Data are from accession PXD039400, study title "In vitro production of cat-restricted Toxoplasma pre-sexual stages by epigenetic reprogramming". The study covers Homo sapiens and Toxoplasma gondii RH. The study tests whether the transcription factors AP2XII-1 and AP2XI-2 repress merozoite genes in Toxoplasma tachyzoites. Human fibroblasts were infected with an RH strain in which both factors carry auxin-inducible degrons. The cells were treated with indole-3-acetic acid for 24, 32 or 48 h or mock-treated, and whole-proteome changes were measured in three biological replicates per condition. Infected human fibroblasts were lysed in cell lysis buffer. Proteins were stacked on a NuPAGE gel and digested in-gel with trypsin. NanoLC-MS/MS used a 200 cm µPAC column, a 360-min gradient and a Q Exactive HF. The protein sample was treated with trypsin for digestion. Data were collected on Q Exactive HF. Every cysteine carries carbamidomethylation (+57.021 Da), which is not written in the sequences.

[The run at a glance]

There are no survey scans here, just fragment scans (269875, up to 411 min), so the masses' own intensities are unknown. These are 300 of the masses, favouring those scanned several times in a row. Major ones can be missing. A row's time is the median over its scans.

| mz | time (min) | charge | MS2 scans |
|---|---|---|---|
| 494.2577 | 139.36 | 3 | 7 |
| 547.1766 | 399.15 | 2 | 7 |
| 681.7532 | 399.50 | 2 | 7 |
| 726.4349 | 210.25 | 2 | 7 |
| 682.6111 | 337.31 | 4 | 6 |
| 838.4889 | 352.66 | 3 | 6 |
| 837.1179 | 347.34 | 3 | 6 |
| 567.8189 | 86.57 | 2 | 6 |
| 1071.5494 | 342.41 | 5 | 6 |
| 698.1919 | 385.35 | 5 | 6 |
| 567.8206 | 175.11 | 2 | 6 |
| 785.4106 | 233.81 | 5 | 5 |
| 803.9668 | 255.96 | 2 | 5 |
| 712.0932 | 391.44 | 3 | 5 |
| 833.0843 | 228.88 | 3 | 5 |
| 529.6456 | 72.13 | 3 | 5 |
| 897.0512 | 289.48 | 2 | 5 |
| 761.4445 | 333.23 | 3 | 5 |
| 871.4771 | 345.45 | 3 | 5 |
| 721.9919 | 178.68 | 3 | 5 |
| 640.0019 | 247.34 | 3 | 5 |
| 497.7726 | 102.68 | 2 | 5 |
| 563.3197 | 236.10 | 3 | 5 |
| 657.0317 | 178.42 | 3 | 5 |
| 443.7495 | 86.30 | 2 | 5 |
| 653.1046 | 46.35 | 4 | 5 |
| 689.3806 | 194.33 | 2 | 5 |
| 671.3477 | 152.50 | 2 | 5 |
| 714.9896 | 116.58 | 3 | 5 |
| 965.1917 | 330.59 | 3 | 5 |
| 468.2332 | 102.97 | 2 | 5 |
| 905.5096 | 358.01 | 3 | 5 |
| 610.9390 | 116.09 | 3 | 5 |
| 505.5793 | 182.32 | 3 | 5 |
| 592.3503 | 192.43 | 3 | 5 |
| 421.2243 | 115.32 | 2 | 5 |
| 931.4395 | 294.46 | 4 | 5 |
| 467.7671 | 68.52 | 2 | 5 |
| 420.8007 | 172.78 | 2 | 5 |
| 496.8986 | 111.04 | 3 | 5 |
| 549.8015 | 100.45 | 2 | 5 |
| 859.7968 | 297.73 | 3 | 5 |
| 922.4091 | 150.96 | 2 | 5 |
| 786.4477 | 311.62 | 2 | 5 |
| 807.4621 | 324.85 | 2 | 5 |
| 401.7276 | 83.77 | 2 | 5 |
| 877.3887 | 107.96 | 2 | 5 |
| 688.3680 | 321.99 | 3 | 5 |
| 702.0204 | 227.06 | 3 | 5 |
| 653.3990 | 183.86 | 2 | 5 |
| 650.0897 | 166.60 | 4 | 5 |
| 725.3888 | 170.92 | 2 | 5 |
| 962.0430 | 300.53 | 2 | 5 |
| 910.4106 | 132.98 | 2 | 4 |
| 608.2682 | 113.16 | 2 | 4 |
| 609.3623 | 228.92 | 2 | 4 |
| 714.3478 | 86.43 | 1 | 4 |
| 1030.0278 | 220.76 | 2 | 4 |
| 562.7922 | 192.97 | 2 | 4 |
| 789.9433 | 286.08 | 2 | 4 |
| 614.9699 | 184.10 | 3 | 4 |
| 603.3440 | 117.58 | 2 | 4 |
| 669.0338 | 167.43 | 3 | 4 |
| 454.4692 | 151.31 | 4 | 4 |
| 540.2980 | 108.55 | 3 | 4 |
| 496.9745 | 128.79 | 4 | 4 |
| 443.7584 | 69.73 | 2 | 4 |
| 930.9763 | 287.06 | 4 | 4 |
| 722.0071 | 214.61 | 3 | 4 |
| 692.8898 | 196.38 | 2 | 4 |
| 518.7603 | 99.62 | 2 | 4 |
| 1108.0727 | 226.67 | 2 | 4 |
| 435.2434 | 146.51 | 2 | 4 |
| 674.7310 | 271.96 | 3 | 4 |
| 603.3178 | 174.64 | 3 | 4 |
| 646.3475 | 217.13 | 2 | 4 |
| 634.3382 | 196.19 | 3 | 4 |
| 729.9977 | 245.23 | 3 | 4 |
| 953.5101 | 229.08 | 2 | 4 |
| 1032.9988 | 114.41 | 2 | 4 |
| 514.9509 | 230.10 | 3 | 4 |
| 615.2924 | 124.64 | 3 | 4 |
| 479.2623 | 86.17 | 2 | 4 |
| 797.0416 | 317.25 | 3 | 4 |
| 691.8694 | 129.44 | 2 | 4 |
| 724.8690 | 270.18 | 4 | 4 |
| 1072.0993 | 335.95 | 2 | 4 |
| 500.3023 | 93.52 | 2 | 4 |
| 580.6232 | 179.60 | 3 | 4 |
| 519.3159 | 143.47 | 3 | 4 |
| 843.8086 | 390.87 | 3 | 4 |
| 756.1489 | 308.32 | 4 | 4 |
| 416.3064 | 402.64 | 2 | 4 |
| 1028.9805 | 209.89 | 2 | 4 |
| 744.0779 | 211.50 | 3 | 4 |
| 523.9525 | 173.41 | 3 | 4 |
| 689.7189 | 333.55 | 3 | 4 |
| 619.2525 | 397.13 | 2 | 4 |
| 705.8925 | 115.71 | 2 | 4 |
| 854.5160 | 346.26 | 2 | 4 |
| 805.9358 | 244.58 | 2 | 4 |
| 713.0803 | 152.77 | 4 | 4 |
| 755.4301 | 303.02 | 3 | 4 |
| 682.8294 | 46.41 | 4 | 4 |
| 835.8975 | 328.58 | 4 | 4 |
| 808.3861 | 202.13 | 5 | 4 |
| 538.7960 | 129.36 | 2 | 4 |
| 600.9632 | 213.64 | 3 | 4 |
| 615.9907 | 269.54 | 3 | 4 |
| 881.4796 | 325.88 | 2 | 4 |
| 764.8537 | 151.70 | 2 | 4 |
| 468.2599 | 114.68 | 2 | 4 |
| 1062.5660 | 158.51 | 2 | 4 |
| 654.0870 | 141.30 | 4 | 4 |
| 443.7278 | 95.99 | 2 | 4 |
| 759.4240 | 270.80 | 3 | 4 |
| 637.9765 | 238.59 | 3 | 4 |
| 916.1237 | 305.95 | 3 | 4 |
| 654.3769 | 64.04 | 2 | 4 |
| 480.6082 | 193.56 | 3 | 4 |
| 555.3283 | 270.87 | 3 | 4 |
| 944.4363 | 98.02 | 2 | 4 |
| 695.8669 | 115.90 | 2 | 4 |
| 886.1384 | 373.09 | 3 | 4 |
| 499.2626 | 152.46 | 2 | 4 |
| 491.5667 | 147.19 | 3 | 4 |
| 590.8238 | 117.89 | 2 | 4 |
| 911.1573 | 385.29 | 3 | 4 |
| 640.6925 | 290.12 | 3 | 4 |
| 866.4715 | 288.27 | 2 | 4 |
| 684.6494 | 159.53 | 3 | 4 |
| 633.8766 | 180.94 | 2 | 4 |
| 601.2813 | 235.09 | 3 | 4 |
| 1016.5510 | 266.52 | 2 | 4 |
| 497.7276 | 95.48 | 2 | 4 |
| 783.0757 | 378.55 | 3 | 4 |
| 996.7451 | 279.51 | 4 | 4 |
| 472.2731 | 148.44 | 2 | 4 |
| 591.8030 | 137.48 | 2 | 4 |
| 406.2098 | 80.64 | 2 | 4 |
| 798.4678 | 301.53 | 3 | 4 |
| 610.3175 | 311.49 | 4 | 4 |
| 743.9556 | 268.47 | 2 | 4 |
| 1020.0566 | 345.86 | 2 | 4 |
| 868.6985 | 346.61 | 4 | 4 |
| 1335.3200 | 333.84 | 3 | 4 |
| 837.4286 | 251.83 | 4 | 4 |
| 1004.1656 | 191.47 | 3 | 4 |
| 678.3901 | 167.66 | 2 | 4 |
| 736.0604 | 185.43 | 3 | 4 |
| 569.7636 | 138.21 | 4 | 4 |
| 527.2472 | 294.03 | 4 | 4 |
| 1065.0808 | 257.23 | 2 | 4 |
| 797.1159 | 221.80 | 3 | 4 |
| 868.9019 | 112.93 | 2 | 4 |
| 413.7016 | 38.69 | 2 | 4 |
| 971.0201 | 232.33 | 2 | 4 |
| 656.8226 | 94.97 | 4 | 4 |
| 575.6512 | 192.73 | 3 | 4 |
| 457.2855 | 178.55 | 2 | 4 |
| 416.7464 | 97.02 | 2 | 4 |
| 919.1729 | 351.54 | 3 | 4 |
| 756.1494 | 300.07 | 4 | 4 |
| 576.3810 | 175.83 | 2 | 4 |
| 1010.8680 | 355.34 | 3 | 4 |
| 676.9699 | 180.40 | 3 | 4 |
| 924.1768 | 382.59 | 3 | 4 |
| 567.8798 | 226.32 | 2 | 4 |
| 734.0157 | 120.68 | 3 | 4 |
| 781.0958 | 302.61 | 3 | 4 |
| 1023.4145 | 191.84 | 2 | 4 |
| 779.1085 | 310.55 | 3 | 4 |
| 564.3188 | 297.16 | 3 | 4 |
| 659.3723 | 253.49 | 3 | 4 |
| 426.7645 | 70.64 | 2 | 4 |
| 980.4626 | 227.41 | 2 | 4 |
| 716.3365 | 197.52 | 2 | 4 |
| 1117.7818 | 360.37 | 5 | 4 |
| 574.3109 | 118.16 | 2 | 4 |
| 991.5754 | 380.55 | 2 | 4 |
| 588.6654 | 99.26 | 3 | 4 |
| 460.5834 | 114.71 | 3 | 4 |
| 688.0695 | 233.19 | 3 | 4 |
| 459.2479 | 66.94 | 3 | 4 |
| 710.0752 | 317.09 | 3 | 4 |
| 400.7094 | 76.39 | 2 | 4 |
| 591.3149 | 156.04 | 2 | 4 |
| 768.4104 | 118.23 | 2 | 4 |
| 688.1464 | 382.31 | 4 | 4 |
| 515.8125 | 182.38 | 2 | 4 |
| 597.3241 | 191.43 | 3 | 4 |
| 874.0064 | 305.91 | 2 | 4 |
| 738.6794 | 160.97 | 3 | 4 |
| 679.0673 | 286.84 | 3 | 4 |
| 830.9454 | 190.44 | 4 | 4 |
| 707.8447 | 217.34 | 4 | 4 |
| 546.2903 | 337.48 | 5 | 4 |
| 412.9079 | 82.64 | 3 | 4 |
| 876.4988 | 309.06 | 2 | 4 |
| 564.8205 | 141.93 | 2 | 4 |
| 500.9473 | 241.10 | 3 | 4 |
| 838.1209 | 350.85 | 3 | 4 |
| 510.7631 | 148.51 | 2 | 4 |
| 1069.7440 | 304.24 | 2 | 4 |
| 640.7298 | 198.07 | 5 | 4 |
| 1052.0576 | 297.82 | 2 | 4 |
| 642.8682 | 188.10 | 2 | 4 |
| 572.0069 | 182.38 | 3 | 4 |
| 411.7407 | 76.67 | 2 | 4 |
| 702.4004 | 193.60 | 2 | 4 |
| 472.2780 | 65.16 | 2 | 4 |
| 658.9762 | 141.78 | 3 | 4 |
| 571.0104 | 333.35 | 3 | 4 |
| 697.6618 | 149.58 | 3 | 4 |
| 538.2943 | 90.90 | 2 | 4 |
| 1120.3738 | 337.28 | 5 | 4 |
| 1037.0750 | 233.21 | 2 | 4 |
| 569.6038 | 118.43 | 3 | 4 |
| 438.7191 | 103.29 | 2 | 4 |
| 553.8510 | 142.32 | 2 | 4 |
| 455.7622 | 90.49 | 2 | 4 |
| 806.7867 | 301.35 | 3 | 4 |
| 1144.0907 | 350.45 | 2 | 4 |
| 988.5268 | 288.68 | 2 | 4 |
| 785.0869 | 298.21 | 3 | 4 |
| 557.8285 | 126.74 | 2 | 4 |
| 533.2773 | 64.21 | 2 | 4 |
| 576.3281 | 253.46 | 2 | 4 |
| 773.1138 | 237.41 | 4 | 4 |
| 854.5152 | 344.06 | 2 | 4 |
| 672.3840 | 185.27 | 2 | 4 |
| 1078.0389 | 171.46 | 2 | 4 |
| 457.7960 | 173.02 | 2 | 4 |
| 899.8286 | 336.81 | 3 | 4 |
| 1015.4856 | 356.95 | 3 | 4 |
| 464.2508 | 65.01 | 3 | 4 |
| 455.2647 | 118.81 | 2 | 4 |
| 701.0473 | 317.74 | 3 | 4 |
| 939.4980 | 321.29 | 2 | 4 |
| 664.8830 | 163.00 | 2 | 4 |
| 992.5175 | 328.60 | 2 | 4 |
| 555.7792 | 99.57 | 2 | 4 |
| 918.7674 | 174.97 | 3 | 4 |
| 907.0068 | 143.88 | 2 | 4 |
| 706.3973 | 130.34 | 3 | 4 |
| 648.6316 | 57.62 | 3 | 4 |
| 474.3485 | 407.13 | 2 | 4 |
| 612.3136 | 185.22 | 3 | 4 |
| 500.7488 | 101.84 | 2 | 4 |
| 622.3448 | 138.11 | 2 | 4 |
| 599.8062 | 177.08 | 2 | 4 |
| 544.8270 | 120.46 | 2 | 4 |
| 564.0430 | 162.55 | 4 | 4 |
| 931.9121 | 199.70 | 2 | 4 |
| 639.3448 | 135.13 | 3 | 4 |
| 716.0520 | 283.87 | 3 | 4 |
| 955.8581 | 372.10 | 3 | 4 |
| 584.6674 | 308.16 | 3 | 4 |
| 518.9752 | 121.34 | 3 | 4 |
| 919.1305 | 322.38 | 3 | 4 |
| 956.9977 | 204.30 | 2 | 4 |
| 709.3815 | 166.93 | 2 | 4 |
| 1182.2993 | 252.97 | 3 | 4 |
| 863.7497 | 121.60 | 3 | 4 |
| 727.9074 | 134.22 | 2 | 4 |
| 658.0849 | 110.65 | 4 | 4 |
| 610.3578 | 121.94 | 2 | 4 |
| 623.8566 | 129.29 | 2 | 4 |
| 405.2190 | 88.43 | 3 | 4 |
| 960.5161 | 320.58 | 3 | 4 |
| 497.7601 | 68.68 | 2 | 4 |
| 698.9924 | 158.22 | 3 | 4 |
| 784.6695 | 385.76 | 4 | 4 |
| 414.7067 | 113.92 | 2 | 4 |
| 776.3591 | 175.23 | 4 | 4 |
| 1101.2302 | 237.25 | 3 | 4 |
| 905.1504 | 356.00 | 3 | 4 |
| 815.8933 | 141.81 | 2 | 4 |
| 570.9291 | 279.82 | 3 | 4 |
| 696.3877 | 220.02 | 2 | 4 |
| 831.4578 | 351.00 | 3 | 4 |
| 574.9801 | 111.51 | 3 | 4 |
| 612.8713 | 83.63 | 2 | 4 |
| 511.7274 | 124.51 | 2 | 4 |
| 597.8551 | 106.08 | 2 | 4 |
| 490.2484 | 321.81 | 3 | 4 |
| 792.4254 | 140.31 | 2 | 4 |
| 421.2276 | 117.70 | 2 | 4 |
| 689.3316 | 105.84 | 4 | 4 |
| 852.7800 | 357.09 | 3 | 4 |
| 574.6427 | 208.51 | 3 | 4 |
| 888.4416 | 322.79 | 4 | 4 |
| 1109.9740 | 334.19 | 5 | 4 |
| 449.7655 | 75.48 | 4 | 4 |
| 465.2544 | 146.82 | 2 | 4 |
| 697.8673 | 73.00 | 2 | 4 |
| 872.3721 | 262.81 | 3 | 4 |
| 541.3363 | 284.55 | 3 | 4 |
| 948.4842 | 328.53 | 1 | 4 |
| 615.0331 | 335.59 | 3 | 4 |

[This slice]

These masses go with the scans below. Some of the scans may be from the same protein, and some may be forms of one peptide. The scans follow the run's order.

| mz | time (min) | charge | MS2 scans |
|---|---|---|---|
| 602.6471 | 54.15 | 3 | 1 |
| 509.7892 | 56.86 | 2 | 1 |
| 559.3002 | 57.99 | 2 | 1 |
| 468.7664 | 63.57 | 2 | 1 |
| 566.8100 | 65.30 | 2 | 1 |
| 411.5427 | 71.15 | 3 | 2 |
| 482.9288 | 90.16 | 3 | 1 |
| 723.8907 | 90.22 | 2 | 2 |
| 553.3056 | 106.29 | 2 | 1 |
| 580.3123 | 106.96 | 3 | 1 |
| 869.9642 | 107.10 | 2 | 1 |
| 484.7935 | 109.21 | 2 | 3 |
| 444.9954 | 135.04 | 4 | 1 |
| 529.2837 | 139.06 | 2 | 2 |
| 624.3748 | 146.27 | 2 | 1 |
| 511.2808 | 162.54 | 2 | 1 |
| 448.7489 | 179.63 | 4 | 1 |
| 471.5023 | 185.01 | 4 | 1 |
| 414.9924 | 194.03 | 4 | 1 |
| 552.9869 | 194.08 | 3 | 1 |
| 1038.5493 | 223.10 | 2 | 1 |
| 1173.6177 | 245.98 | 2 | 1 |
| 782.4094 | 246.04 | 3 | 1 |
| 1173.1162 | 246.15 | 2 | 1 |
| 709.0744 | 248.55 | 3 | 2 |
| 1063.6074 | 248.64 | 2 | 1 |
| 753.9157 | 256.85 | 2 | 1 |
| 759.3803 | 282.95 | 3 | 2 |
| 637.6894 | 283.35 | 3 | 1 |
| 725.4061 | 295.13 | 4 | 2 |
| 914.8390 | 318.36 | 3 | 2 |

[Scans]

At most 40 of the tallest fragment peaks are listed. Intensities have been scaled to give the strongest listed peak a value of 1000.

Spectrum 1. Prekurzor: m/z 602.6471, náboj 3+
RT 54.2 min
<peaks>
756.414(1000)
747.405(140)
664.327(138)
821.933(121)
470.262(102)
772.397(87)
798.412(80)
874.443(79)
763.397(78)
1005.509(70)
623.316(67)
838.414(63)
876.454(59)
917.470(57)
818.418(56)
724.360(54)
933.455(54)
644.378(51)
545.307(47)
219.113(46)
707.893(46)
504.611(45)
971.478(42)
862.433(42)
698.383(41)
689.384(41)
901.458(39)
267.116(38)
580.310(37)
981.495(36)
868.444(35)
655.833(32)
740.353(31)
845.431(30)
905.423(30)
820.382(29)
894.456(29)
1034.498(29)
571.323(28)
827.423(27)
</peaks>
Best match: YMPVREEEKVELQR
Confidence: 99%
From: Putative activating signal cointegrator 1 complex subunit 3 family 1 ASCC3L1 (BN1205_063760, A0A125YK31, Toxoplasma gondii)
Matched peaks:
- 545.307: y4
- 644.378: y5
- 580.310: y9^2+
- 707.893: y11^2+
- 756.414: y12^2+
- 504.611: y12^3+
- 821.933: y13^2+
- 905.423: b7
- 747.405: y12-H2O^2+
- 267.116: a2
- 470.262: int(VELQ)

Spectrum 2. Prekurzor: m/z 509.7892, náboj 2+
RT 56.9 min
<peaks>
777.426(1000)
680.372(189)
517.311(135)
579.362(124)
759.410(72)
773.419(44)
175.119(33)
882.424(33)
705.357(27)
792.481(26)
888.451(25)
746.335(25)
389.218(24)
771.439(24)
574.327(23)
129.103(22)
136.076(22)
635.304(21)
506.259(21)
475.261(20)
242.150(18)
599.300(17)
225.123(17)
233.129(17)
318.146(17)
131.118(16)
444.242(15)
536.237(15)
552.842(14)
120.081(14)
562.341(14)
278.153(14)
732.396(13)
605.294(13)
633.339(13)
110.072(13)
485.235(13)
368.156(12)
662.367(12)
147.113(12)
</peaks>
Best match: LQPYGVSVR
Confidence: 99%
From: Putative activating signal cointegrator 1 complex subunit 3 family 1 ASCC3L1 (BN1205_063760, A0A125YK31, Toxoplasma gondii)
Matched peaks:
- 175.119: y1
- 517.311: y5
- 680.372: y6
- 777.426: y7
- 389.218: y7^2+
- 242.150: b2
- 662.367: y6-H2O
- 759.410: y7-H2O
- 888.451: y8-NH3
- 444.242: y8-H2O^2+
- 225.123: b2-NH3
- 485.235: b4-NH3
- 318.146: int(PYG)
- 136.076: imm Y

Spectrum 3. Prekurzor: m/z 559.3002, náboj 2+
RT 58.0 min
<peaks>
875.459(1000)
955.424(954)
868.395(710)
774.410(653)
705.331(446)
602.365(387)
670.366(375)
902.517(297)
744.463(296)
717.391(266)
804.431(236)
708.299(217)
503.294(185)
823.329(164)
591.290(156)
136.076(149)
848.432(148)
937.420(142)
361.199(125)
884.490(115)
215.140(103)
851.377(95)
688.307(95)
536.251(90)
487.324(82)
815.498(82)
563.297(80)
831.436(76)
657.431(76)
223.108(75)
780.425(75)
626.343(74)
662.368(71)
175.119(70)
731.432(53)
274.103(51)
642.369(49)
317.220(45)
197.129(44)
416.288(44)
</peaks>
Best match: ELTGDVNLTR
Confidence: 99%
From: Putative activating signal cointegrator 1 complex subunit 3 family 1 ASCC3L1 (BN1205_063760, A0A125YK31, Toxoplasma gondii)
Matched peaks:
- 175.119: y1
- 503.294: y4
- 602.365: y5
- 717.391: y6
- 774.410: y7
- 875.459: y8
- 215.140: a2
- 274.103: int(TGD)
Another precursor seems to contribute: YSYNTEWR, 2+, precursor 559.75. Ions: y2 361.199, y4 591.290, y5 705.331, y6 868.395, y7 955.424

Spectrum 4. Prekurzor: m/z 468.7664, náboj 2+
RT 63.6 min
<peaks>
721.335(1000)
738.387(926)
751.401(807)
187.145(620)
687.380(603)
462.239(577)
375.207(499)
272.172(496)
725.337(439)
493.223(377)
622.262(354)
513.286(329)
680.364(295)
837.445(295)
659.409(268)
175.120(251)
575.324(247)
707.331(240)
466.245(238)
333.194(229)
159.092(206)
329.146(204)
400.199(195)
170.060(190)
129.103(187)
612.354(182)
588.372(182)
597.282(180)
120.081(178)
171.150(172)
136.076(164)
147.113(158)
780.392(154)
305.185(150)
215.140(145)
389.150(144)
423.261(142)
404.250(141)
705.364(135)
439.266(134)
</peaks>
Best match: VVYISPMK
Confidence: 99%
From: Putative activating signal cointegrator 1 complex subunit 3 family 1 ASCC3L1 (BN1205_063760, A0A125YK31, Toxoplasma gondii)
Matched peaks:
- 147.113: y1
- 375.207: y3
- 462.239: y4
- 575.324: y5
- 738.387: y6
- 129.103: y1-H2O
- 171.150: a2
- 136.076: imm Y

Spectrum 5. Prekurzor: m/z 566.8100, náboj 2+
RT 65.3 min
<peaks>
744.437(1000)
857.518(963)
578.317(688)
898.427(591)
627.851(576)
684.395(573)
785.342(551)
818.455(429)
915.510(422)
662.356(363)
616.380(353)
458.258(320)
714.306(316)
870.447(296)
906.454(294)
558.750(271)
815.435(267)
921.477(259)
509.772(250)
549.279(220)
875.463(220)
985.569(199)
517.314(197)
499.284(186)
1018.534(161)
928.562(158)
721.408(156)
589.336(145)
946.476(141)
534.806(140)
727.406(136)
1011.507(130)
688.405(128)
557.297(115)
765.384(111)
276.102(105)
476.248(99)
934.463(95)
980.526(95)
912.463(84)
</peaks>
Best match: M[Oxidation]GAIQVTALGR
Confidence: 99%
From: Putative activating signal cointegrator 1 complex subunit 3 family 1 ASCC3L1 (BN1205_063760, A0A125YK31, Toxoplasma gondii)
Matched peaks:
- 517.314: y5
- 616.380: y6
- 744.437: y7
- 857.518: y8
- 928.562: y9
- 985.569: y10
- 276.102: b3
- 727.406: y7-NH3
Another precursor seems to contribute: RPTDEDAILVSAPATSRPNVR, 4+, precursor 567.06. Ions: b6 714.306, b7 785.342, b8 898.427, b9 1011.507

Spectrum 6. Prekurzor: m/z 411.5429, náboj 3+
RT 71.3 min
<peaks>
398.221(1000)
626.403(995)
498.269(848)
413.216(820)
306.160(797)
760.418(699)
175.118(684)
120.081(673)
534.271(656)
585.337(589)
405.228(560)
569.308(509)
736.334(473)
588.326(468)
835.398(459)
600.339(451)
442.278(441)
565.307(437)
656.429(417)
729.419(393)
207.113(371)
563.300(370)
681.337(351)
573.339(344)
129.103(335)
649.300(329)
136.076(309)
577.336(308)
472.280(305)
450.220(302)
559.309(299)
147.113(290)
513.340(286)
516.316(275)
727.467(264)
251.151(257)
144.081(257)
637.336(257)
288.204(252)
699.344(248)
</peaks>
Best match: FLHVSDEVMR
Confidence: 99%
From: Putative activating signal cointegrator 1 complex subunit 3 family 1 ASCC3L1 (BN1205_063760, A0A125YK31, Toxoplasma gondii)
Matched peaks:
- 175.118: y1
- 306.160: y2
- 405.228: y3
- 534.271: y4
- 649.300: y5
- 736.334: y6
- 835.398: y7
- 398.221: b3
- 699.344: b6
- 681.337: b6-H2O
- 120.081: imm F

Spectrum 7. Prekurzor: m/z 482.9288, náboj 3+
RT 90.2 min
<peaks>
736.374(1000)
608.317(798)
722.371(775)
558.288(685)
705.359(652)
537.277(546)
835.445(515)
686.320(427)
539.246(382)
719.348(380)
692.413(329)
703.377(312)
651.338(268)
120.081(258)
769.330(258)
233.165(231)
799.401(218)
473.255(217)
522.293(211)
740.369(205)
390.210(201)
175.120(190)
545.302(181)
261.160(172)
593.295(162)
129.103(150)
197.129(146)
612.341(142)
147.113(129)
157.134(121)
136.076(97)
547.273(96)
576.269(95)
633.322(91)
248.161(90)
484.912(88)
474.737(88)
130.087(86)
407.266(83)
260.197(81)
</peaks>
Best match: ALVAEQVQAFSQR
Confidence: 99%
From: Putative activating signal cointegrator 1 complex subunit 3 family 1 ASCC3L1 (BN1205_063760, A0A125YK31, Toxoplasma gondii)
Matched peaks:
- 175.120: y1
- 390.210: y3
- 537.277: y4
- 608.317: y5
- 736.374: y6
- 835.445: y7
- 612.341: b6
- 719.348: y6-NH3
- 473.255: y8-H2O^2+
- 157.134: a2
- 120.081: imm F

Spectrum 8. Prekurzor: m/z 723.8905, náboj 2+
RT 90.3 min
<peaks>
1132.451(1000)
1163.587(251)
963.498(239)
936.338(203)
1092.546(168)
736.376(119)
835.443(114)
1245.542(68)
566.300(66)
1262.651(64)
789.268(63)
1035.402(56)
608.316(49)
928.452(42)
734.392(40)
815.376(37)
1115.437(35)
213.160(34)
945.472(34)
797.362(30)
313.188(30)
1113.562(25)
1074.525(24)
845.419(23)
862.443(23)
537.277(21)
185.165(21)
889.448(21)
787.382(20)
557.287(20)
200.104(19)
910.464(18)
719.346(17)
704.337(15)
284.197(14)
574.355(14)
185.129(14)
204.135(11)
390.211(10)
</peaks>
Same neutral mass as scan 7, at another charge and at about the same time. The peaks in common include scan 7's y3, y4, y5, y6 and y7.
Best match: ALVAEQVQAFSQR
Confidence: 99%
From: Putative activating signal cointegrator 1 complex subunit 3 family 1 ASCC3L1 (BN1205_063760, A0A125YK31, Toxoplasma gondii)
Matched peaks:
- 390.211: y3
- 537.277: y4
- 608.316: y5
- 736.376: y6
- 835.443: y7
- 963.498: y8
- 1092.546: y9
- 1163.587: y10
- 1262.651: y11
- 185.129: b2
- 284.197: b3
- 719.346: y6-NH3
- 1074.525: y9-H2O

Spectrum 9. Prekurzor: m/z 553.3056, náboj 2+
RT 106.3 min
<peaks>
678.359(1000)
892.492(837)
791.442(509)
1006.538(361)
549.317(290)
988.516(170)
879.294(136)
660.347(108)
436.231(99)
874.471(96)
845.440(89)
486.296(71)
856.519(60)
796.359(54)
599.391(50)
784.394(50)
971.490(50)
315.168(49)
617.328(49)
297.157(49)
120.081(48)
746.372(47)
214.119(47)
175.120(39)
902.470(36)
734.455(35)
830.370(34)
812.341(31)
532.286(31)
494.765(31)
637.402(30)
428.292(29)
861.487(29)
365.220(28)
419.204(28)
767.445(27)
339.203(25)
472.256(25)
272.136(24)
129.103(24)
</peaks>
Best match: VNTIELFNR
Confidence: 99%
From: Putative activating signal cointegrator 1 complex subunit 3 family 1 ASCC3L1 (BN1205_063760, A0A125YK31, Toxoplasma gondii)
Matched peaks:
- 175.120: y1
- 436.231: y3
- 549.317: y4
- 678.359: y5
- 791.442: y6
- 892.492: y7
- 1006.538: y8
- 214.119: b2
- 315.168: b3
- 272.136: y2-NH3
- 419.204: y3-NH3
- 532.286: y4-NH3
- 660.347: y5-H2O
- 988.516: y8-H2O
- 494.765: y8-H2O^2+
- 297.157: b3-H2O
- 120.081: imm F

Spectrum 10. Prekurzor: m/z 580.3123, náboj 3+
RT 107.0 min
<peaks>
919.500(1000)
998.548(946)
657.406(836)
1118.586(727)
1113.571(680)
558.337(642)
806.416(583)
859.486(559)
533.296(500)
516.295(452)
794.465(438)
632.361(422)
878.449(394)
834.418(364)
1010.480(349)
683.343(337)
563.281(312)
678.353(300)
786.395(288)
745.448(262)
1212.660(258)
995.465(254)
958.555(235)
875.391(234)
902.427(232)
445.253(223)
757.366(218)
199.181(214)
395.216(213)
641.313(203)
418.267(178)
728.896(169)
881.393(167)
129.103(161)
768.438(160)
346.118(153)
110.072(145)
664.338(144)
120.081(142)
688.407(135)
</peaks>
Best match: LLEQHCVNLVDSALK
Confidence: 99%
From: Putative activating signal cointegrator 1 complex subunit 3 family 1 ASCC3L1 (BN1205_063760, A0A125YK31, Toxoplasma gondii)
Matched peaks:
- 418.267: y4
- 533.296: y5
- 632.361: y6
- 745.448: y7
- 859.486: y8
- 958.555: y9
- 1118.586: y10
- 129.103: y1-H2O
- 683.343: y12-H2O^2+
- 199.181: a2
- 110.072: imm H
Another precursor seems to contribute: ICNAVSPDKDVDGFHVINVGR, 4+, precursor 578.79. Ions: y4 445.253, y5 558.337, y6 657.406, y7 794.465, y9 998.548

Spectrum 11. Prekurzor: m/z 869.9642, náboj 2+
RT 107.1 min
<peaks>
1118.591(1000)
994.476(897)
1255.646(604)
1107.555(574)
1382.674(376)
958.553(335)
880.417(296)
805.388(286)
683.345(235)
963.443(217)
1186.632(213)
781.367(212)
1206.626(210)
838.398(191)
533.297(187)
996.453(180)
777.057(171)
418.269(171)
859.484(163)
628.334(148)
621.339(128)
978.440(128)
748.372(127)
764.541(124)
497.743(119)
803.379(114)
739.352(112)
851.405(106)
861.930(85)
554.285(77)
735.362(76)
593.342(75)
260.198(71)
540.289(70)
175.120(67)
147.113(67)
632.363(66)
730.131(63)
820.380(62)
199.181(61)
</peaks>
The same neutral mass as scan 10, at another charge and at about the same time. Shared peaks include that scan's y4, y5, y6, y8, y9 and y10.
Best match: LLEQHCVNLVDSALK
Confidence: 99%
From: Putative activating signal cointegrator 1 complex subunit 3 family 1 ASCC3L1 (BN1205_063760, A0A125YK31, Toxoplasma gondii)
Matched peaks:
- 147.113: y1
- 260.198: y2
- 418.269: y4
- 533.297: y5
- 632.363: y6
- 859.484: y8
- 958.553: y9
- 1118.591: y10
- 1255.646: y11
- 628.334: y11^2+
- 621.339: b5
- 781.367: b6
- 994.476: b8
- 497.743: b8^2+
- 1107.555: b9
- 554.285: b9^2+
- 1206.626: b10
- 683.345: y12-H2O^2+
- 748.372: y13-NH3^2+
- 199.181: a2
- 593.342: a5

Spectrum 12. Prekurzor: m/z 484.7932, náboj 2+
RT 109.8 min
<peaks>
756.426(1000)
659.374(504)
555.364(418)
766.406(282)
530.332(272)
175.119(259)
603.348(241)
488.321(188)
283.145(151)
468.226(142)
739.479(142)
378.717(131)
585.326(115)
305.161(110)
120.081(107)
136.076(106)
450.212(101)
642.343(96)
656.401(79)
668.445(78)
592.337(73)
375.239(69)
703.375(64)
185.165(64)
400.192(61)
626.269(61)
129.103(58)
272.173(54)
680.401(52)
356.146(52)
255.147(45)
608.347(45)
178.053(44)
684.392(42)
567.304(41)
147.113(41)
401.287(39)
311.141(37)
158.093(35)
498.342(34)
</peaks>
Best match: VLPEELLR
Confidence: 99%
From: Putative activating signal cointegrator 1 complex subunit 3 family 1 ASCC3L1 (BN1205_063760, A0A125YK31, Toxoplasma gondii)
Matched peaks:
- 175.119: y1
- 401.287: y3
- 530.332: y4
- 659.374: y5
- 756.426: y6
- 378.717: y6^2+
- 158.093: y1-NH3
- 642.343: y5-NH3
- 185.165: a2
- 356.146: int(PEE)

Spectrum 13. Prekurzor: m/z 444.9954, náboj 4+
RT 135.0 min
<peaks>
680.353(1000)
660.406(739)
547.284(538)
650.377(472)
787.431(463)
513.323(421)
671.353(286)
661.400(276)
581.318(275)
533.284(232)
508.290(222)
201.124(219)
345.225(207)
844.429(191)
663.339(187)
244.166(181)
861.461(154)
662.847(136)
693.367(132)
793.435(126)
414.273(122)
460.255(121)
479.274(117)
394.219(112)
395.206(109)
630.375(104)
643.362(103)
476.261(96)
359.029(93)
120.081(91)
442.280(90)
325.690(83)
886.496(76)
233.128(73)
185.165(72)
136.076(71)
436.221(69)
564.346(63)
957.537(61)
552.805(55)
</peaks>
Best match: ELLPYGFAVHHAGLPR
Confidence: 99%
From: Putative activating signal cointegrator 1 complex subunit 3 family 1 ASCC3L1 (BN1205_063760, A0A125YK31, Toxoplasma gondii)
Matched peaks:
- 442.280: y4
- 513.323: y5
- 650.377: y6
- 325.690: y6^2+
- 787.431: y7
- 394.219: y7^2+
- 886.496: y8
- 957.537: y9
- 479.274: y9^2+
- 552.805: y10^2+
- 581.318: y11^2+
- 662.847: y12^2+
- 120.081: imm F
- 136.076: imm Y

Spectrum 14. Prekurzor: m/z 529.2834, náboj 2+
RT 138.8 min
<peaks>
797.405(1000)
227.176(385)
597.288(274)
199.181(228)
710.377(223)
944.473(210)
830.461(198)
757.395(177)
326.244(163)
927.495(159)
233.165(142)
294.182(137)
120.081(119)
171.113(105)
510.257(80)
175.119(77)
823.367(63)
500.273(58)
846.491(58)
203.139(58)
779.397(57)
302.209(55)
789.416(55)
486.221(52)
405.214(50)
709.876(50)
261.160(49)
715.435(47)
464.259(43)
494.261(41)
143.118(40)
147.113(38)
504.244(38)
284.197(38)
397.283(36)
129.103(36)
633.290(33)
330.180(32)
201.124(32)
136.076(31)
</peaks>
Best match: LFSLSSEFK
Confidence: 99%
From: Putative activating signal cointegrator 1 complex subunit 3 family 1 ASCC3L1 (BN1205_063760, A0A125YK31, Toxoplasma gondii)
Matched peaks:
- 147.113: y1
- 294.182: y2
- 510.257: y4
- 597.288: y5
- 710.377: y6
- 797.405: y7
- 944.473: y8
- 261.160: b2
- 129.103: y1-H2O
- 405.214: y3-H2O
- 779.397: y7-H2O
- 330.180: b3-H2O
- 233.165: a2
- 201.124: int(SL)
- 120.081: imm F

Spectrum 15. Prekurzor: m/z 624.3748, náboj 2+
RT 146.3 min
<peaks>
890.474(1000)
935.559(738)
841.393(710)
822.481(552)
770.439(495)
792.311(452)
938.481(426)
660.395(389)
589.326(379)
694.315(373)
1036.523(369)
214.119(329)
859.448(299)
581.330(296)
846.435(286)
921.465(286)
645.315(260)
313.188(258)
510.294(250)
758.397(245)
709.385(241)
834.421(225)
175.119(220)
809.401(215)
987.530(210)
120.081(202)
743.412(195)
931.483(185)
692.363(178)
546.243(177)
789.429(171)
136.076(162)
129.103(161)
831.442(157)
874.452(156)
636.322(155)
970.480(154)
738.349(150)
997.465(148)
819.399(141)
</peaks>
Best match: VNVLLQAYISK
Confidence: 99%
From: Putative activating signal cointegrator 1 complex subunit 3 family 1 ASCC3L1 (BN1205_063760, A0A125YK31, Toxoplasma gondii)
Matched peaks:
- 510.294: y4
- 581.330: y5
- 709.385: y6
- 822.481: y7
- 935.559: y8
- 214.119: b2
- 313.188: b3
- 129.103: y1-H2O
- 692.363: y6-NH3
- 136.076: imm Y

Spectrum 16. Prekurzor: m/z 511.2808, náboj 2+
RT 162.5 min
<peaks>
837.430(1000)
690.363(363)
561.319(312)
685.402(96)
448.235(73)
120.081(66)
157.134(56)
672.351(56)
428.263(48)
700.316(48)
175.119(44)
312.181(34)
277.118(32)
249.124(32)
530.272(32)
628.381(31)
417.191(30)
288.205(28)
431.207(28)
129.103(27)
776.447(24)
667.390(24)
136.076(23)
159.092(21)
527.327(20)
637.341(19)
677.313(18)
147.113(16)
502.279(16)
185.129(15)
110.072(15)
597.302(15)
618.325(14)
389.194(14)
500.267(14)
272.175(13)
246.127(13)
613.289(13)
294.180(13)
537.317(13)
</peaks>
Best match: AIFEICLR
Confidence: 99%
From: Putative activating signal cointegrator 1 complex subunit 3 family 1 ASCC3L1 (BN1205_063760, A0A125YK31, Toxoplasma gondii)
Matched peaks:
- 175.119: y1
- 288.205: y2
- 448.235: y3
- 561.319: y4
- 690.363: y5
- 837.430: y6
- 185.129: b2
- 431.207: y3-NH3
- 672.351: y5-H2O
- 157.134: a2
- 502.279: precursor-H2O^2+
- 249.124: int(FE-CO)
- 277.118: int(FE)
- 120.081: imm F

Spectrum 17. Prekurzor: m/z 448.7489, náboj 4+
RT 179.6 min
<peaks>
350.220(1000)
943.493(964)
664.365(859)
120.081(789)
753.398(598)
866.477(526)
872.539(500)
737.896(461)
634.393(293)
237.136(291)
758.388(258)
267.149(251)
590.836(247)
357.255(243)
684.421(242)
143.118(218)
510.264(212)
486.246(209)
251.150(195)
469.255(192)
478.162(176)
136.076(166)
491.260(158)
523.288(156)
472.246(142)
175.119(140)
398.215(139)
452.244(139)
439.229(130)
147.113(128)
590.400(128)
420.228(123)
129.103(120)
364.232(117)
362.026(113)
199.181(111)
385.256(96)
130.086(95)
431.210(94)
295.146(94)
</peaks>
Best match: GLFFFGNHYRPVPLK
Confidence: 90%
From: Putative activating signal cointegrator 1 complex subunit 3 family 1 ASCC3L1 (BN1205_063760, A0A125YK31, Toxoplasma gondii)
Matched peaks:
- 147.113: y1
- 357.255: y3
- 872.539: y7
- 590.836: y10^2+
- 664.365: y11^2+
- 737.896: y12^2+
- 129.103: y1-H2O
- 130.086: y1-NH3
- 758.388: b13-NH3^2+
- 143.118: a2
- 120.081: imm F
- 136.076: imm Y

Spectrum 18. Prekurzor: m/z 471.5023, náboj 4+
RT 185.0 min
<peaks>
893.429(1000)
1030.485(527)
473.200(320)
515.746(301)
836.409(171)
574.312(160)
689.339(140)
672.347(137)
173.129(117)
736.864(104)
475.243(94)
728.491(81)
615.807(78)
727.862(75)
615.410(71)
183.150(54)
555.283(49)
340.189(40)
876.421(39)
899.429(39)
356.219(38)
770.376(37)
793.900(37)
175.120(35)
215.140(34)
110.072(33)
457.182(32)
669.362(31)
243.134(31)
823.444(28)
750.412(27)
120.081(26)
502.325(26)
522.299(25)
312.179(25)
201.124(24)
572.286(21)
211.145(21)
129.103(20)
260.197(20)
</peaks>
Best match: TVPLEISLHGFDVYHR
Confidence: 99%
From: Putative activating signal cointegrator 1 complex subunit 3 family 1 ASCC3L1 (BN1205_063760, A0A125YK31, Toxoplasma gondii)
Matched peaks:
- 175.120: y1
- 312.179: y2
- 475.243: y3
- 574.312: y4
- 689.339: y5
- 836.409: y6
- 893.429: y7
- 1030.485: y8
- 515.746: y8^2+
- 572.286: y9^2+
- 615.807: y10^2+
- 672.347: y11^2+
- 736.864: y12^2+
- 201.124: b2
- 727.862: y12-H2O^2+
- 522.299: b5-H2O
- 173.129: a2
- 183.150: int(PL-CO)
- 211.145: int(PL)
- 215.140: int(LE-CO)
- 243.134: int(LE)
- 340.189: int(PLE)
- 356.219: int(LEI)
- 457.182: int(HGFD)
- 110.072: imm H
- 120.081: imm F

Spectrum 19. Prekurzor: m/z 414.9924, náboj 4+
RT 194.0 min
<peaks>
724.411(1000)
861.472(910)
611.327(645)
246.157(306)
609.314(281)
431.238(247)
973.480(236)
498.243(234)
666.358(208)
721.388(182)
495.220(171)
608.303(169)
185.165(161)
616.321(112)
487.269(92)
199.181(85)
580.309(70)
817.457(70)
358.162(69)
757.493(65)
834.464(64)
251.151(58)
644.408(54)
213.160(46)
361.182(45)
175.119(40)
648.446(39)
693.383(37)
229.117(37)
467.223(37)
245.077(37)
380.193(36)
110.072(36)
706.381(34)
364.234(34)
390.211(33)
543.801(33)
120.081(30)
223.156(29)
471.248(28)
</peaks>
Best match: LVIIDEIHLLHDAR
Confidence: 99%
From: Putative activating signal cointegrator 1 complex subunit 3 family 1 ASCC3L1 (BN1205_063760, A0A125YK31, Toxoplasma gondii)
Matched peaks:
- 175.119: y1
- 246.157: y2
- 361.182: y3
- 498.243: y4
- 611.327: y5
- 724.411: y6
- 861.472: y7
- 431.238: y7^2+
- 666.358: y11^2+
- 213.160: b2
- 185.165: a2
- 223.156: int(IH-CO)
- 229.117: int(ID)
- 245.077: int(DE)
- 251.151: int(IH)
- 358.162: int(IDE)
- 364.234: int(IHL)
- 380.193: int(EIH)
- 471.248: int(IIDE)
- 495.220: int(DEIH)
- 110.072: imm H

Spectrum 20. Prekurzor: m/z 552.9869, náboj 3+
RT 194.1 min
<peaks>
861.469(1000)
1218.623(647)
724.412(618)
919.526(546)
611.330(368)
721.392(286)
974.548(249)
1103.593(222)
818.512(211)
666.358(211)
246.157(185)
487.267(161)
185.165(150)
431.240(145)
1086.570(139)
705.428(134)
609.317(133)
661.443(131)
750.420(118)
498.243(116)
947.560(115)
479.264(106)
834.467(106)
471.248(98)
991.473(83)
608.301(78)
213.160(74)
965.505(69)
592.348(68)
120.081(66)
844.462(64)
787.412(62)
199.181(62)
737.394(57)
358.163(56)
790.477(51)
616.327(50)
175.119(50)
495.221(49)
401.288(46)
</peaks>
The same neutral mass as scan 19, at another charge and at about the same time. Recurring here: that scan's y1, y2, y4, y5, y6, y7, y7^2+ and y11^2+.
Best match: LVIIDEIHLLHDAR
Confidence: 99%
From: Putative activating signal cointegrator 1 complex subunit 3 family 1 ASCC3L1 (BN1205_063760, A0A125YK31, Toxoplasma gondii)
Matched peaks:
- 175.119: y1
- 246.157: y2
- 498.243: y4
- 611.330: y5
- 724.412: y6
- 861.469: y7
- 431.240: y7^2+
- 974.548: y8
- 1103.593: y9
- 1218.623: y10
- 666.358: y11^2+
- 213.160: b2
- 479.264: y8-NH3^2+
- 1086.570: y9-NH3
- 185.165: a2
- 358.163: int(IDE)
- 471.248: int(IIDE)
- 495.221: int(DEIH)

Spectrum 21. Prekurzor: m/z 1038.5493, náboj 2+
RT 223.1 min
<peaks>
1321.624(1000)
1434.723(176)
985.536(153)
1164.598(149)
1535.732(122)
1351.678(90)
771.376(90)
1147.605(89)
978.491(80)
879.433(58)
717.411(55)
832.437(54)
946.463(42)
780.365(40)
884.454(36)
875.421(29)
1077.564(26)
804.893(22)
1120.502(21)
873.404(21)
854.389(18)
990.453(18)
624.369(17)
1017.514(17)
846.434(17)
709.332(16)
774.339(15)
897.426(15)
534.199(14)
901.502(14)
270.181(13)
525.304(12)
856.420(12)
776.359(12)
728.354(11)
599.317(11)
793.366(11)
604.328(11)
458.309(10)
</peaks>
Best match: LVGLSATLPNYDDVAVCLR
Confidence: 90%
From: Putative activating signal cointegrator 1 complex subunit 3 family 1 ASCC3L1 (BN1205_063760, A0A125YK31, Toxoplasma gondii)
Matched peaks:
- 717.411: y6
- 832.437: y7
- 1321.624: y11
- 1434.723: y12
- 270.181: b3
- 624.369: b7-H2O

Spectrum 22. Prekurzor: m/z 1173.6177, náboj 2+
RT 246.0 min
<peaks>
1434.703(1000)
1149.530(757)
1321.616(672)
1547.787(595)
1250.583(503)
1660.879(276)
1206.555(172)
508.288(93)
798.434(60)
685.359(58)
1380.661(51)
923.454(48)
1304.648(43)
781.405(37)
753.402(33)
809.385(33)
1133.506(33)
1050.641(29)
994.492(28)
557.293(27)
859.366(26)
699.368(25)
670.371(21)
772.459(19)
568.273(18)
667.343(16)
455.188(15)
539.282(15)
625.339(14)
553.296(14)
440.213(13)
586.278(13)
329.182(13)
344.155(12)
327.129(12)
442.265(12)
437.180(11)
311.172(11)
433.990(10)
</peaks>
Best match: LVEQSQLILATPENWDFVSR picked at isotope +1
Confidence: 99%
From: Putative activating signal cointegrator 1 complex subunit 3 family 1 ASCC3L1 (BN1205_063760, A0A125YK31, Toxoplasma gondii)
Matched peaks:
- 508.288: y4
- 809.385: y6
- 1149.530: y9
- 1250.583: y10
- 1321.616: y11
- 1434.703: y12
- 1547.787: y13
- 1660.879: y14
- 557.293: b5
- 685.359: b6
- 798.434: b7
- 539.282: b5-H2O
- 667.343: b6-H2O
- 781.405: b7-NH3
- 311.172: int(SQL-H2O)
- 329.182: int(SQL)
- 344.155: int(QSQ)
- 442.265: int(SQLI)

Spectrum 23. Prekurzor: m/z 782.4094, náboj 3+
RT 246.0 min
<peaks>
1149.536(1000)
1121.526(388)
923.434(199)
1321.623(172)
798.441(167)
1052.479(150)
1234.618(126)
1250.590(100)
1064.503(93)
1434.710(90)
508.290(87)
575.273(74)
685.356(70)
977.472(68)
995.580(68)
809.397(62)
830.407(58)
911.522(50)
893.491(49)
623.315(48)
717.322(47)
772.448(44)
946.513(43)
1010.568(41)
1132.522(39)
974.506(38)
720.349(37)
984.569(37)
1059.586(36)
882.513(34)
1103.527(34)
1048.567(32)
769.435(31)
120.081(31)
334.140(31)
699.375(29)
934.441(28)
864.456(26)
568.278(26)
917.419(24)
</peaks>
Best match: LVEQSQLILATPENWDFVSR
Confidence: 99%
From: Putative activating signal cointegrator 1 complex subunit 3 family 1 ASCC3L1 (BN1205_063760, A0A125YK31, Toxoplasma gondii)
Matched peaks:
- 508.290: y4
- 623.315: y5
- 809.397: y6
- 923.434: y7
- 1052.479: y8
- 1149.536: y9
- 575.273: y9^2+
- 1250.590: y10
- 1321.623: y11
- 1434.710: y12
- 685.356: b6
- 798.441: b7
- 911.522: b8
- 1132.522: y9-NH3
- 120.081: imm F

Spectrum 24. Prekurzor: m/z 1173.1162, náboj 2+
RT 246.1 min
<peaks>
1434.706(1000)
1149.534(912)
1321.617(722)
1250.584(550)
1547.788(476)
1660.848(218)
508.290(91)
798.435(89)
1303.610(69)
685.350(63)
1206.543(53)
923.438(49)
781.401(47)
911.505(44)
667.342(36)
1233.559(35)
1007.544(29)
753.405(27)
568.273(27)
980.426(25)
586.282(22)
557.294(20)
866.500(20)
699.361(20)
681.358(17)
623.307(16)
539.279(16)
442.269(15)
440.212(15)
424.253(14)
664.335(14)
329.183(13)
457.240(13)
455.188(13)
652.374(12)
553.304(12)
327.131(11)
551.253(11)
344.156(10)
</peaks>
The same neutral mass as scan 23, at another charge and at about the same time. Recurring here: that scan's b7, y4, y5, y7, y9, y10, y11 and y12.
Best match: LVEQSQLILATPENWDFVSR
Confidence: 99%
From: Putative activating signal cointegrator 1 complex subunit 3 family 1 ASCC3L1 (BN1205_063760, A0A125YK31, Toxoplasma gondii)
Matched peaks:
- 508.290: y4
- 623.307: y5
- 923.438: y7
- 1149.534: y9
- 1250.584: y10
- 1321.617: y11
- 1434.706: y12
- 1547.788: y13
- 1660.848: y14
- 557.294: b5
- 685.350: b6
- 798.435: b7
- 1233.559: y10-NH3
- 1303.610: y11-H2O
- 539.279: b5-H2O
- 667.342: b6-H2O
- 781.401: b7-NH3
- 329.183: int(SQL)
- 344.156: int(QSQ)
- 442.269: int(SQLI)
- 457.240: int(QSQL)

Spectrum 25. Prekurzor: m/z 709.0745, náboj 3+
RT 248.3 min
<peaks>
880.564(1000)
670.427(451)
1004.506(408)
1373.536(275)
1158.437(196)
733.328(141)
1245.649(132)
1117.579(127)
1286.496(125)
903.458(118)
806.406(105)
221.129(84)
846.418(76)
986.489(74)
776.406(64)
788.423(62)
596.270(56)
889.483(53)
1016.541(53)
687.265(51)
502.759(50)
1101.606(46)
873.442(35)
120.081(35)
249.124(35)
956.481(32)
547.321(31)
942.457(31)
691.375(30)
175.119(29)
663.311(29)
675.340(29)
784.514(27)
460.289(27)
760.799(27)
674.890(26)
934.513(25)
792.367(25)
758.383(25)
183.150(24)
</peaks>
Best match: TPPHTELLDLQPLPITALR
Confidence: 99%
From: Putative activating signal cointegrator 1 complex subunit 3 family 1 ASCC3L1 (BN1205_063760, A0A125YK31, Toxoplasma gondii)
Matched peaks:
- 175.119: y1
- 460.289: y4
- 670.427: y6
- 880.564: y8
- 663.311: b6
- 889.483: b8
- 1004.506: b9
- 502.759: b9^2+
- 1245.649: b11
- 758.383: b7-H2O
- 986.489: b9-H2O
- 691.375: int(PHTELL)

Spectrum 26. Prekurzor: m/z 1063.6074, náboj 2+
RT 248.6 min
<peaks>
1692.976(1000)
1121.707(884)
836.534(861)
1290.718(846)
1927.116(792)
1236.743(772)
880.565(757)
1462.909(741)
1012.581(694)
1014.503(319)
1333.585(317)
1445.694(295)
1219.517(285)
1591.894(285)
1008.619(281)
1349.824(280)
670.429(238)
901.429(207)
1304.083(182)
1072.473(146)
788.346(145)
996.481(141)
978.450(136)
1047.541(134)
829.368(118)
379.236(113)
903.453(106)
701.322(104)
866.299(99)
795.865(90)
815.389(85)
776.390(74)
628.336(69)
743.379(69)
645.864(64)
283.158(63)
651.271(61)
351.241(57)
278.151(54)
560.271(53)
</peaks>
Best match: TPPHTELLDLQPLPITALR picked at isotope +1
Confidence: 99%
From: Putative activating signal cointegrator 1 complex subunit 3 family 1 ASCC3L1 (BN1205_063760, A0A125YK31, Toxoplasma gondii)
Matched peaks:
- 670.429: y6
- 880.565: y8
- 1008.619: y9
- 1121.707: y10
- 1236.743: y11
- 1349.824: y12
- 1462.909: y13
- 1692.976: y15
- 1927.116: y17
- 1012.581: y18^2+
- 776.390: b7
- 278.151: b3-H2O

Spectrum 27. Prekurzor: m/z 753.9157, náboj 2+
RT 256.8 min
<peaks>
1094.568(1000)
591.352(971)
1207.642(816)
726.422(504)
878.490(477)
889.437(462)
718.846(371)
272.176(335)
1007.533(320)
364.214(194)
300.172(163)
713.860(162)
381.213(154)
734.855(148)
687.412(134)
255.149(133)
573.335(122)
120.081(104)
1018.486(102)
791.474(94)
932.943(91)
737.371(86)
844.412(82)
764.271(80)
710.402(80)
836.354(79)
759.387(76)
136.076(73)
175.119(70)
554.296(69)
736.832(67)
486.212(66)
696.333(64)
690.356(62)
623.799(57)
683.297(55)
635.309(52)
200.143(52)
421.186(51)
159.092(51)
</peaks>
Best match: WLLSESSLPISFK
Confidence: 99%
From: Putative activating signal cointegrator 1 complex subunit 3 family 1 ASCC3L1 (BN1205_063760, A0A125YK31, Toxoplasma gondii)
Matched peaks:
- 381.213: y3
- 591.352: y5
- 791.474: y7
- 878.490: y8
- 1007.533: y9
- 1094.568: y10
- 1207.642: y11
- 300.172: b2
- 573.335: y5-H2O
- 687.412: y6-NH3
- 272.176: a2
- 120.081: imm F
- 159.092: imm W

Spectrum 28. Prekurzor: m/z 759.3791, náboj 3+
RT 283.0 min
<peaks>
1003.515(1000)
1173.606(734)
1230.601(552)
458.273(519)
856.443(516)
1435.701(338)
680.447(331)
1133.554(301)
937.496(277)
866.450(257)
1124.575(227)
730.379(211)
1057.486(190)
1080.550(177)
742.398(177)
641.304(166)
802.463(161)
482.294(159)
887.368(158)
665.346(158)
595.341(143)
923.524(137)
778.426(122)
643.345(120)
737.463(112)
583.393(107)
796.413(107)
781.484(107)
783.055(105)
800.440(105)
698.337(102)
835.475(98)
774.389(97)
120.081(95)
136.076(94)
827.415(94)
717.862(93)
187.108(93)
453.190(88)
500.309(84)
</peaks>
Best match: DVGDWLGVSSSGLFNFHPSVR
Confidence: 90%
From: Putative activating signal cointegrator 1 complex subunit 3 family 1 ASCC3L1 (BN1205_063760, A0A125YK31, Toxoplasma gondii)
Matched peaks:
- 458.273: y4
- 595.341: y5
- 742.398: y6
- 856.443: y7
- 1003.515: y8
- 1173.606: y10
- 717.862: y13^2+
- 665.346: y12-H2O^2+
- 187.108: a2
- 120.081: imm F

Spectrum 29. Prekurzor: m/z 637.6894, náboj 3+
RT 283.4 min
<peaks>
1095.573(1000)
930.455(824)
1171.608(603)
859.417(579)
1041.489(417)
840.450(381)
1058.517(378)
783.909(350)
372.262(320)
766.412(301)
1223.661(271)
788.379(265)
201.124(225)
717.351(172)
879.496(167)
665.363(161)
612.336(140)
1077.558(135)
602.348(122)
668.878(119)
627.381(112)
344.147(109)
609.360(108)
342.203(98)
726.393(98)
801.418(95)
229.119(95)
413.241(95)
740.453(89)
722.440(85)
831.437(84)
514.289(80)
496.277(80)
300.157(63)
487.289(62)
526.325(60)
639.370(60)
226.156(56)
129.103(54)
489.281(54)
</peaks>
Best match: LTAIDLLLQAAADDDPKK
Confidence: 99%
From: Putative activating signal cointegrator 1 complex subunit 3 family 1 ASCC3L1 (BN1205_063760, A0A125YK31, Toxoplasma gondii)
Matched peaks:
- 372.262: y3
- 487.289: y4
- 717.351: y6
- 788.379: y7
- 859.417: y8
- 930.455: y9
- 1058.517: y10
- 1171.608: y11
- 514.289: b5
- 627.381: b6
- 740.453: b7
- 129.103: y1-H2O
- 1041.489: y10-NH3
- 840.450: y16-NH3^2+
- 496.277: b5-H2O
- 609.360: b6-H2O
- 722.440: b7-H2O
- 201.124: int(ID-CO)
- 226.156: int(PK)
- 229.119: int(ID)
- 300.157: int(AID)
- 342.203: int(IDL)
- 413.241: int(AIDL)

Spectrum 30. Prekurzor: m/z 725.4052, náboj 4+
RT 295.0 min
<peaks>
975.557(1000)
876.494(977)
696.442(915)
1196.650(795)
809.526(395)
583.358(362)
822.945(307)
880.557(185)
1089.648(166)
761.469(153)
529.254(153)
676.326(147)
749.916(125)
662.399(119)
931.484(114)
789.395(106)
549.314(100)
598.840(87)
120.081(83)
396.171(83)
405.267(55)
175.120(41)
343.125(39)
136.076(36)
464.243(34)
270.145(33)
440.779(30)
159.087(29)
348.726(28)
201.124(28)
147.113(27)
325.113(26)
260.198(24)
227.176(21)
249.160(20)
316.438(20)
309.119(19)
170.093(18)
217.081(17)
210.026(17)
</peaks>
Best match: RALLEILAASSEFSTLPLRPGEEGTLK
Confidence: 90%
From: Putative activating signal cointegrator 1 complex subunit 3 family 1 ASCC3L1 (BN1205_063760, A0A125YK31, Toxoplasma gondii)
Matched peaks:
- 147.113: y1
- 260.198: y2
- 1196.650: y11
- 598.840: y11^2+
- 822.945: y15^2+
- 583.358: b5
- 696.442: b6
- 348.726: b6^2+
- 809.526: b7
- 405.267: b7^2+
- 880.557: b8
- 440.779: b8^2+
- 201.124: y4-NH3^2+
- 217.081: int(SE)
- 227.176: int(LL)
- 120.081: imm F

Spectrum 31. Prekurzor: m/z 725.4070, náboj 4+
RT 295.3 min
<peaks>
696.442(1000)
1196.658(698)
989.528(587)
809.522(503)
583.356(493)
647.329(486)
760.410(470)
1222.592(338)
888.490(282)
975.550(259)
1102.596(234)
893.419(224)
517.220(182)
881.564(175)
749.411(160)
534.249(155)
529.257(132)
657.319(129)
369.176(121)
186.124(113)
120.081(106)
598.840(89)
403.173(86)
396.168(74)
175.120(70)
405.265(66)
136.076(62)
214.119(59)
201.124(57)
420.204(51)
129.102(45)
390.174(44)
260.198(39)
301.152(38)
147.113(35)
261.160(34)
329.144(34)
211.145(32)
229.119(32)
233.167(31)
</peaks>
Same precursor as scan 30 and at about the same time. Recurring here: scan 30's b5, b6, b7, b7^2+, y1, y2, y11 and y11^2+.
Best match: RALLEILAASSEFSTLPLRPGEEGTLK
Confidence: 90%
From: Putative activating signal cointegrator 1 complex subunit 3 family 1 ASCC3L1 (BN1205_063760, A0A125YK31, Toxoplasma gondii)
Matched peaks:
- 147.113: y1
- 260.198: y2
- 1196.658: y11
- 598.840: y11^2+
- 749.411: y14^2+
- 583.356: b5
- 696.442: b6
- 809.522: b7
- 405.265: b7^2+
- 129.102: y1-H2O
- 201.124: y4-NH3^2+
- 211.145: int(LP)
- 120.081: imm F

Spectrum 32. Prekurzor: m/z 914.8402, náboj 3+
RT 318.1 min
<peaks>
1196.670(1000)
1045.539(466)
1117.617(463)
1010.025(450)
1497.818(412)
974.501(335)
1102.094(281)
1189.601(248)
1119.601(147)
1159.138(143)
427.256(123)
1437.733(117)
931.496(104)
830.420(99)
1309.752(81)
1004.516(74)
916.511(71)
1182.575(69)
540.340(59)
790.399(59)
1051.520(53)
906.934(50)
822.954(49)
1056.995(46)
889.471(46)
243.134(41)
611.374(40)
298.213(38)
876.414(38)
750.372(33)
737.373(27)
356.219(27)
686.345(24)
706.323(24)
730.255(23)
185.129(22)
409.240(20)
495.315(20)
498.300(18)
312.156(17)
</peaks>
Against scan 30, this peptide measures about 156.09 Da lighter. Shared peaks include that scan's y11 and y15^2+. Moved by the same mass: that scan's b5 to 427.256 (b4 here), b6 to 540.340 (b5 here).
Best match: ALLEILAASSEFSTLPLRPGEEGTLK
Confidence: 90%
From: Putative activating signal cointegrator 1 complex subunit 3 family 1 ASCC3L1 (BN1205_063760, A0A125YK31, Toxoplasma gondii)
Matched peaks:
- 830.420: y8
- 1196.670: y11
- 1309.752: y12
- 1497.818: y14
- 822.954: y15^2+
- 974.501: y18^2+
- 1010.025: y19^2+
- 1045.539: y20^2+
- 1102.094: y21^2+
- 185.129: b2
- 298.213: b3
- 427.256: b4
- 540.340: b5
- 409.240: b4-H2O
- 243.134: int(LE)
- 356.219: int(LLE)

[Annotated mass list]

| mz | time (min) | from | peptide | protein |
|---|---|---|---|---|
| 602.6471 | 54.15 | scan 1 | YMPVREEEKVELQR | Putative activating signal cointegrator 1 complex subunit 3 family 1 ASCC3L1 (A0A125YK31) |
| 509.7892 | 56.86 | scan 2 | LQPYGVSVR | Putative activating signal cointegrator 1 complex subunit 3 family 1 ASCC3L1 (A0A125YK31) |
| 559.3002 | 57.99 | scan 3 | ELTGDVNLTR | Putative activating signal cointegrator 1 complex subunit 3 family 1 ASCC3L1 (A0A125YK31) |
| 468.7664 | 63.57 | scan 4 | VVYISPMK | Putative activating signal cointegrator 1 complex subunit 3 family 1 ASCC3L1 (A0A125YK31) |
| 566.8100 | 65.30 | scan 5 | M[Oxidation]GAIQVTALGR | Putative activating signal cointegrator 1 complex subunit 3 family 1 ASCC3L1 (A0A125YK31) |
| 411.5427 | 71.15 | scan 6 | FLHVSDEVMR | Putative activating signal cointegrator 1 complex subunit 3 family 1 ASCC3L1 (A0A125YK31) |
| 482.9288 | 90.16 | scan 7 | ALVAEQVQAFSQR | Putative activating signal cointegrator 1 complex subunit 3 family 1 ASCC3L1 (A0A125YK31) |
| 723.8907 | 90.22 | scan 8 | ALVAEQVQAFSQR | Putative activating signal cointegrator 1 complex subunit 3 family 1 ASCC3L1 (A0A125YK31) |
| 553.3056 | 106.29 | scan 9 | VNTIELFNR | Putative activating signal cointegrator 1 complex subunit 3 family 1 ASCC3L1 (A0A125YK31) |
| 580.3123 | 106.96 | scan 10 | LLEQHCVNLVDSALK | Putative activating signal cointegrator 1 complex subunit 3 family 1 ASCC3L1 (A0A125YK31) |
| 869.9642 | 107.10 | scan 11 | LLEQHCVNLVDSALK | Putative activating signal cointegrator 1 complex subunit 3 family 1 ASCC3L1 (A0A125YK31) |
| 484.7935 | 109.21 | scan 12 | VLPEELLR | Putative activating signal cointegrator 1 complex subunit 3 family 1 ASCC3L1 (A0A125YK31) |
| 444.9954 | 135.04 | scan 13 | ELLPYGFAVHHAGLPR | Putative activating signal cointegrator 1 complex subunit 3 family 1 ASCC3L1 (A0A125YK31) |
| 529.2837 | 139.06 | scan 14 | LFSLSSEFK | Putative activating signal cointegrator 1 complex subunit 3 family 1 ASCC3L1 (A0A125YK31) |
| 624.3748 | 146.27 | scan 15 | VNVLLQAYISK | Putative activating signal cointegrator 1 complex subunit 3 family 1 ASCC3L1 (A0A125YK31) |
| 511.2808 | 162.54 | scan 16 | AIFEICLR | Putative activating signal cointegrator 1 complex subunit 3 family 1 ASCC3L1 (A0A125YK31) |
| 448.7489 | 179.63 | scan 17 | GLFFFGNHYRPVPLK | Putative activating signal cointegrator 1 complex subunit 3 family 1 ASCC3L1 (A0A125YK31) |
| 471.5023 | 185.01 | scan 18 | TVPLEISLHGFDVYHR | Putative activating signal cointegrator 1 complex subunit 3 family 1 ASCC3L1 (A0A125YK31) |
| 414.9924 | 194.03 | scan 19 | LVIIDEIHLLHDAR | Putative activating signal cointegrator 1 complex subunit 3 family 1 ASCC3L1 (A0A125YK31) |
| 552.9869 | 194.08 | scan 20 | LVIIDEIHLLHDAR | Putative activating signal cointegrator 1 complex subunit 3 family 1 ASCC3L1 (A0A125YK31) |
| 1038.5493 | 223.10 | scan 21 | LVGLSATLPNYDDVAVCLR | Putative activating signal cointegrator 1 complex subunit 3 family 1 ASCC3L1 (A0A125YK31) |
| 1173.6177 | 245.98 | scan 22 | LVEQSQLILATPENWDFVSR picked at isotope +1 | Putative activating signal cointegrator 1 complex subunit 3 family 1 ASCC3L1 (A0A125YK31) |
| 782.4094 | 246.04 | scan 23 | LVEQSQLILATPENWDFVSR | Putative activating signal cointegrator 1 complex subunit 3 family 1 ASCC3L1 (A0A125YK31) |
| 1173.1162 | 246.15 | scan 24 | LVEQSQLILATPENWDFVSR | Putative activating signal cointegrator 1 complex subunit 3 family 1 ASCC3L1 (A0A125YK31) |
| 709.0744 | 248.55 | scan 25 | TPPHTELLDLQPLPITALR | Putative activating signal cointegrator 1 complex subunit 3 family 1 ASCC3L1 (A0A125YK31) |
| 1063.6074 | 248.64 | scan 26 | TPPHTELLDLQPLPITALR picked at isotope +1 | Putative activating signal cointegrator 1 complex subunit 3 family 1 ASCC3L1 (A0A125YK31) |
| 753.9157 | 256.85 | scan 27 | WLLSESSLPISFK | Putative activating signal cointegrator 1 complex subunit 3 family 1 ASCC3L1 (A0A125YK31) |
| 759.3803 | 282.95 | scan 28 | DVGDWLGVSSSGLFNFHPSVR | Putative activating signal cointegrator 1 complex subunit 3 family 1 ASCC3L1 (A0A125YK31) |
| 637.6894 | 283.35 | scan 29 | LTAIDLLLQAAADDDPKK | Putative activating signal cointegrator 1 complex subunit 3 family 1 ASCC3L1 (A0A125YK31) |
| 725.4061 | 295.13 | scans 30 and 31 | RALLEILAASSEFSTLPLRPGEEGTLK | Putative activating signal cointegrator 1 complex subunit 3 family 1 ASCC3L1 (A0A125YK31) |
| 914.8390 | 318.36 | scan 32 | ALLEILAASSEFSTLPLRPGEEGTLK | Putative activating signal cointegrator 1 complex subunit 3 family 1 ASCC3L1 (A0A125YK31) |

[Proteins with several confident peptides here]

- Scans 1, 2, 3, 4, 5, 6, 7, 8, 9, 10, 11, 12, 13, 14, 15, 16, 17, 18, 19, 20, 21, 22, 23, 24, 25, 26, 27, 28, 29, 30, 31 and 32: 25 peptides of Putative activating signal cointegrator 1 complex subunit 3 family 1 ASCC3L1 (BN1205_063760, A0A125YK31, Toxoplasma gondii). These scans cover residues 592-631, 665-678, 702-720, 726-740, 830-845, 1002-1016, 1030-1040, 1071-1093, 1113-1123, 1148-1155, 1188-1195, 1329-1341, 1349-1367, 1474-1493, 1555-1591, 1636-1663, 1889-1897 and 1906-1932 of its 2207 residues.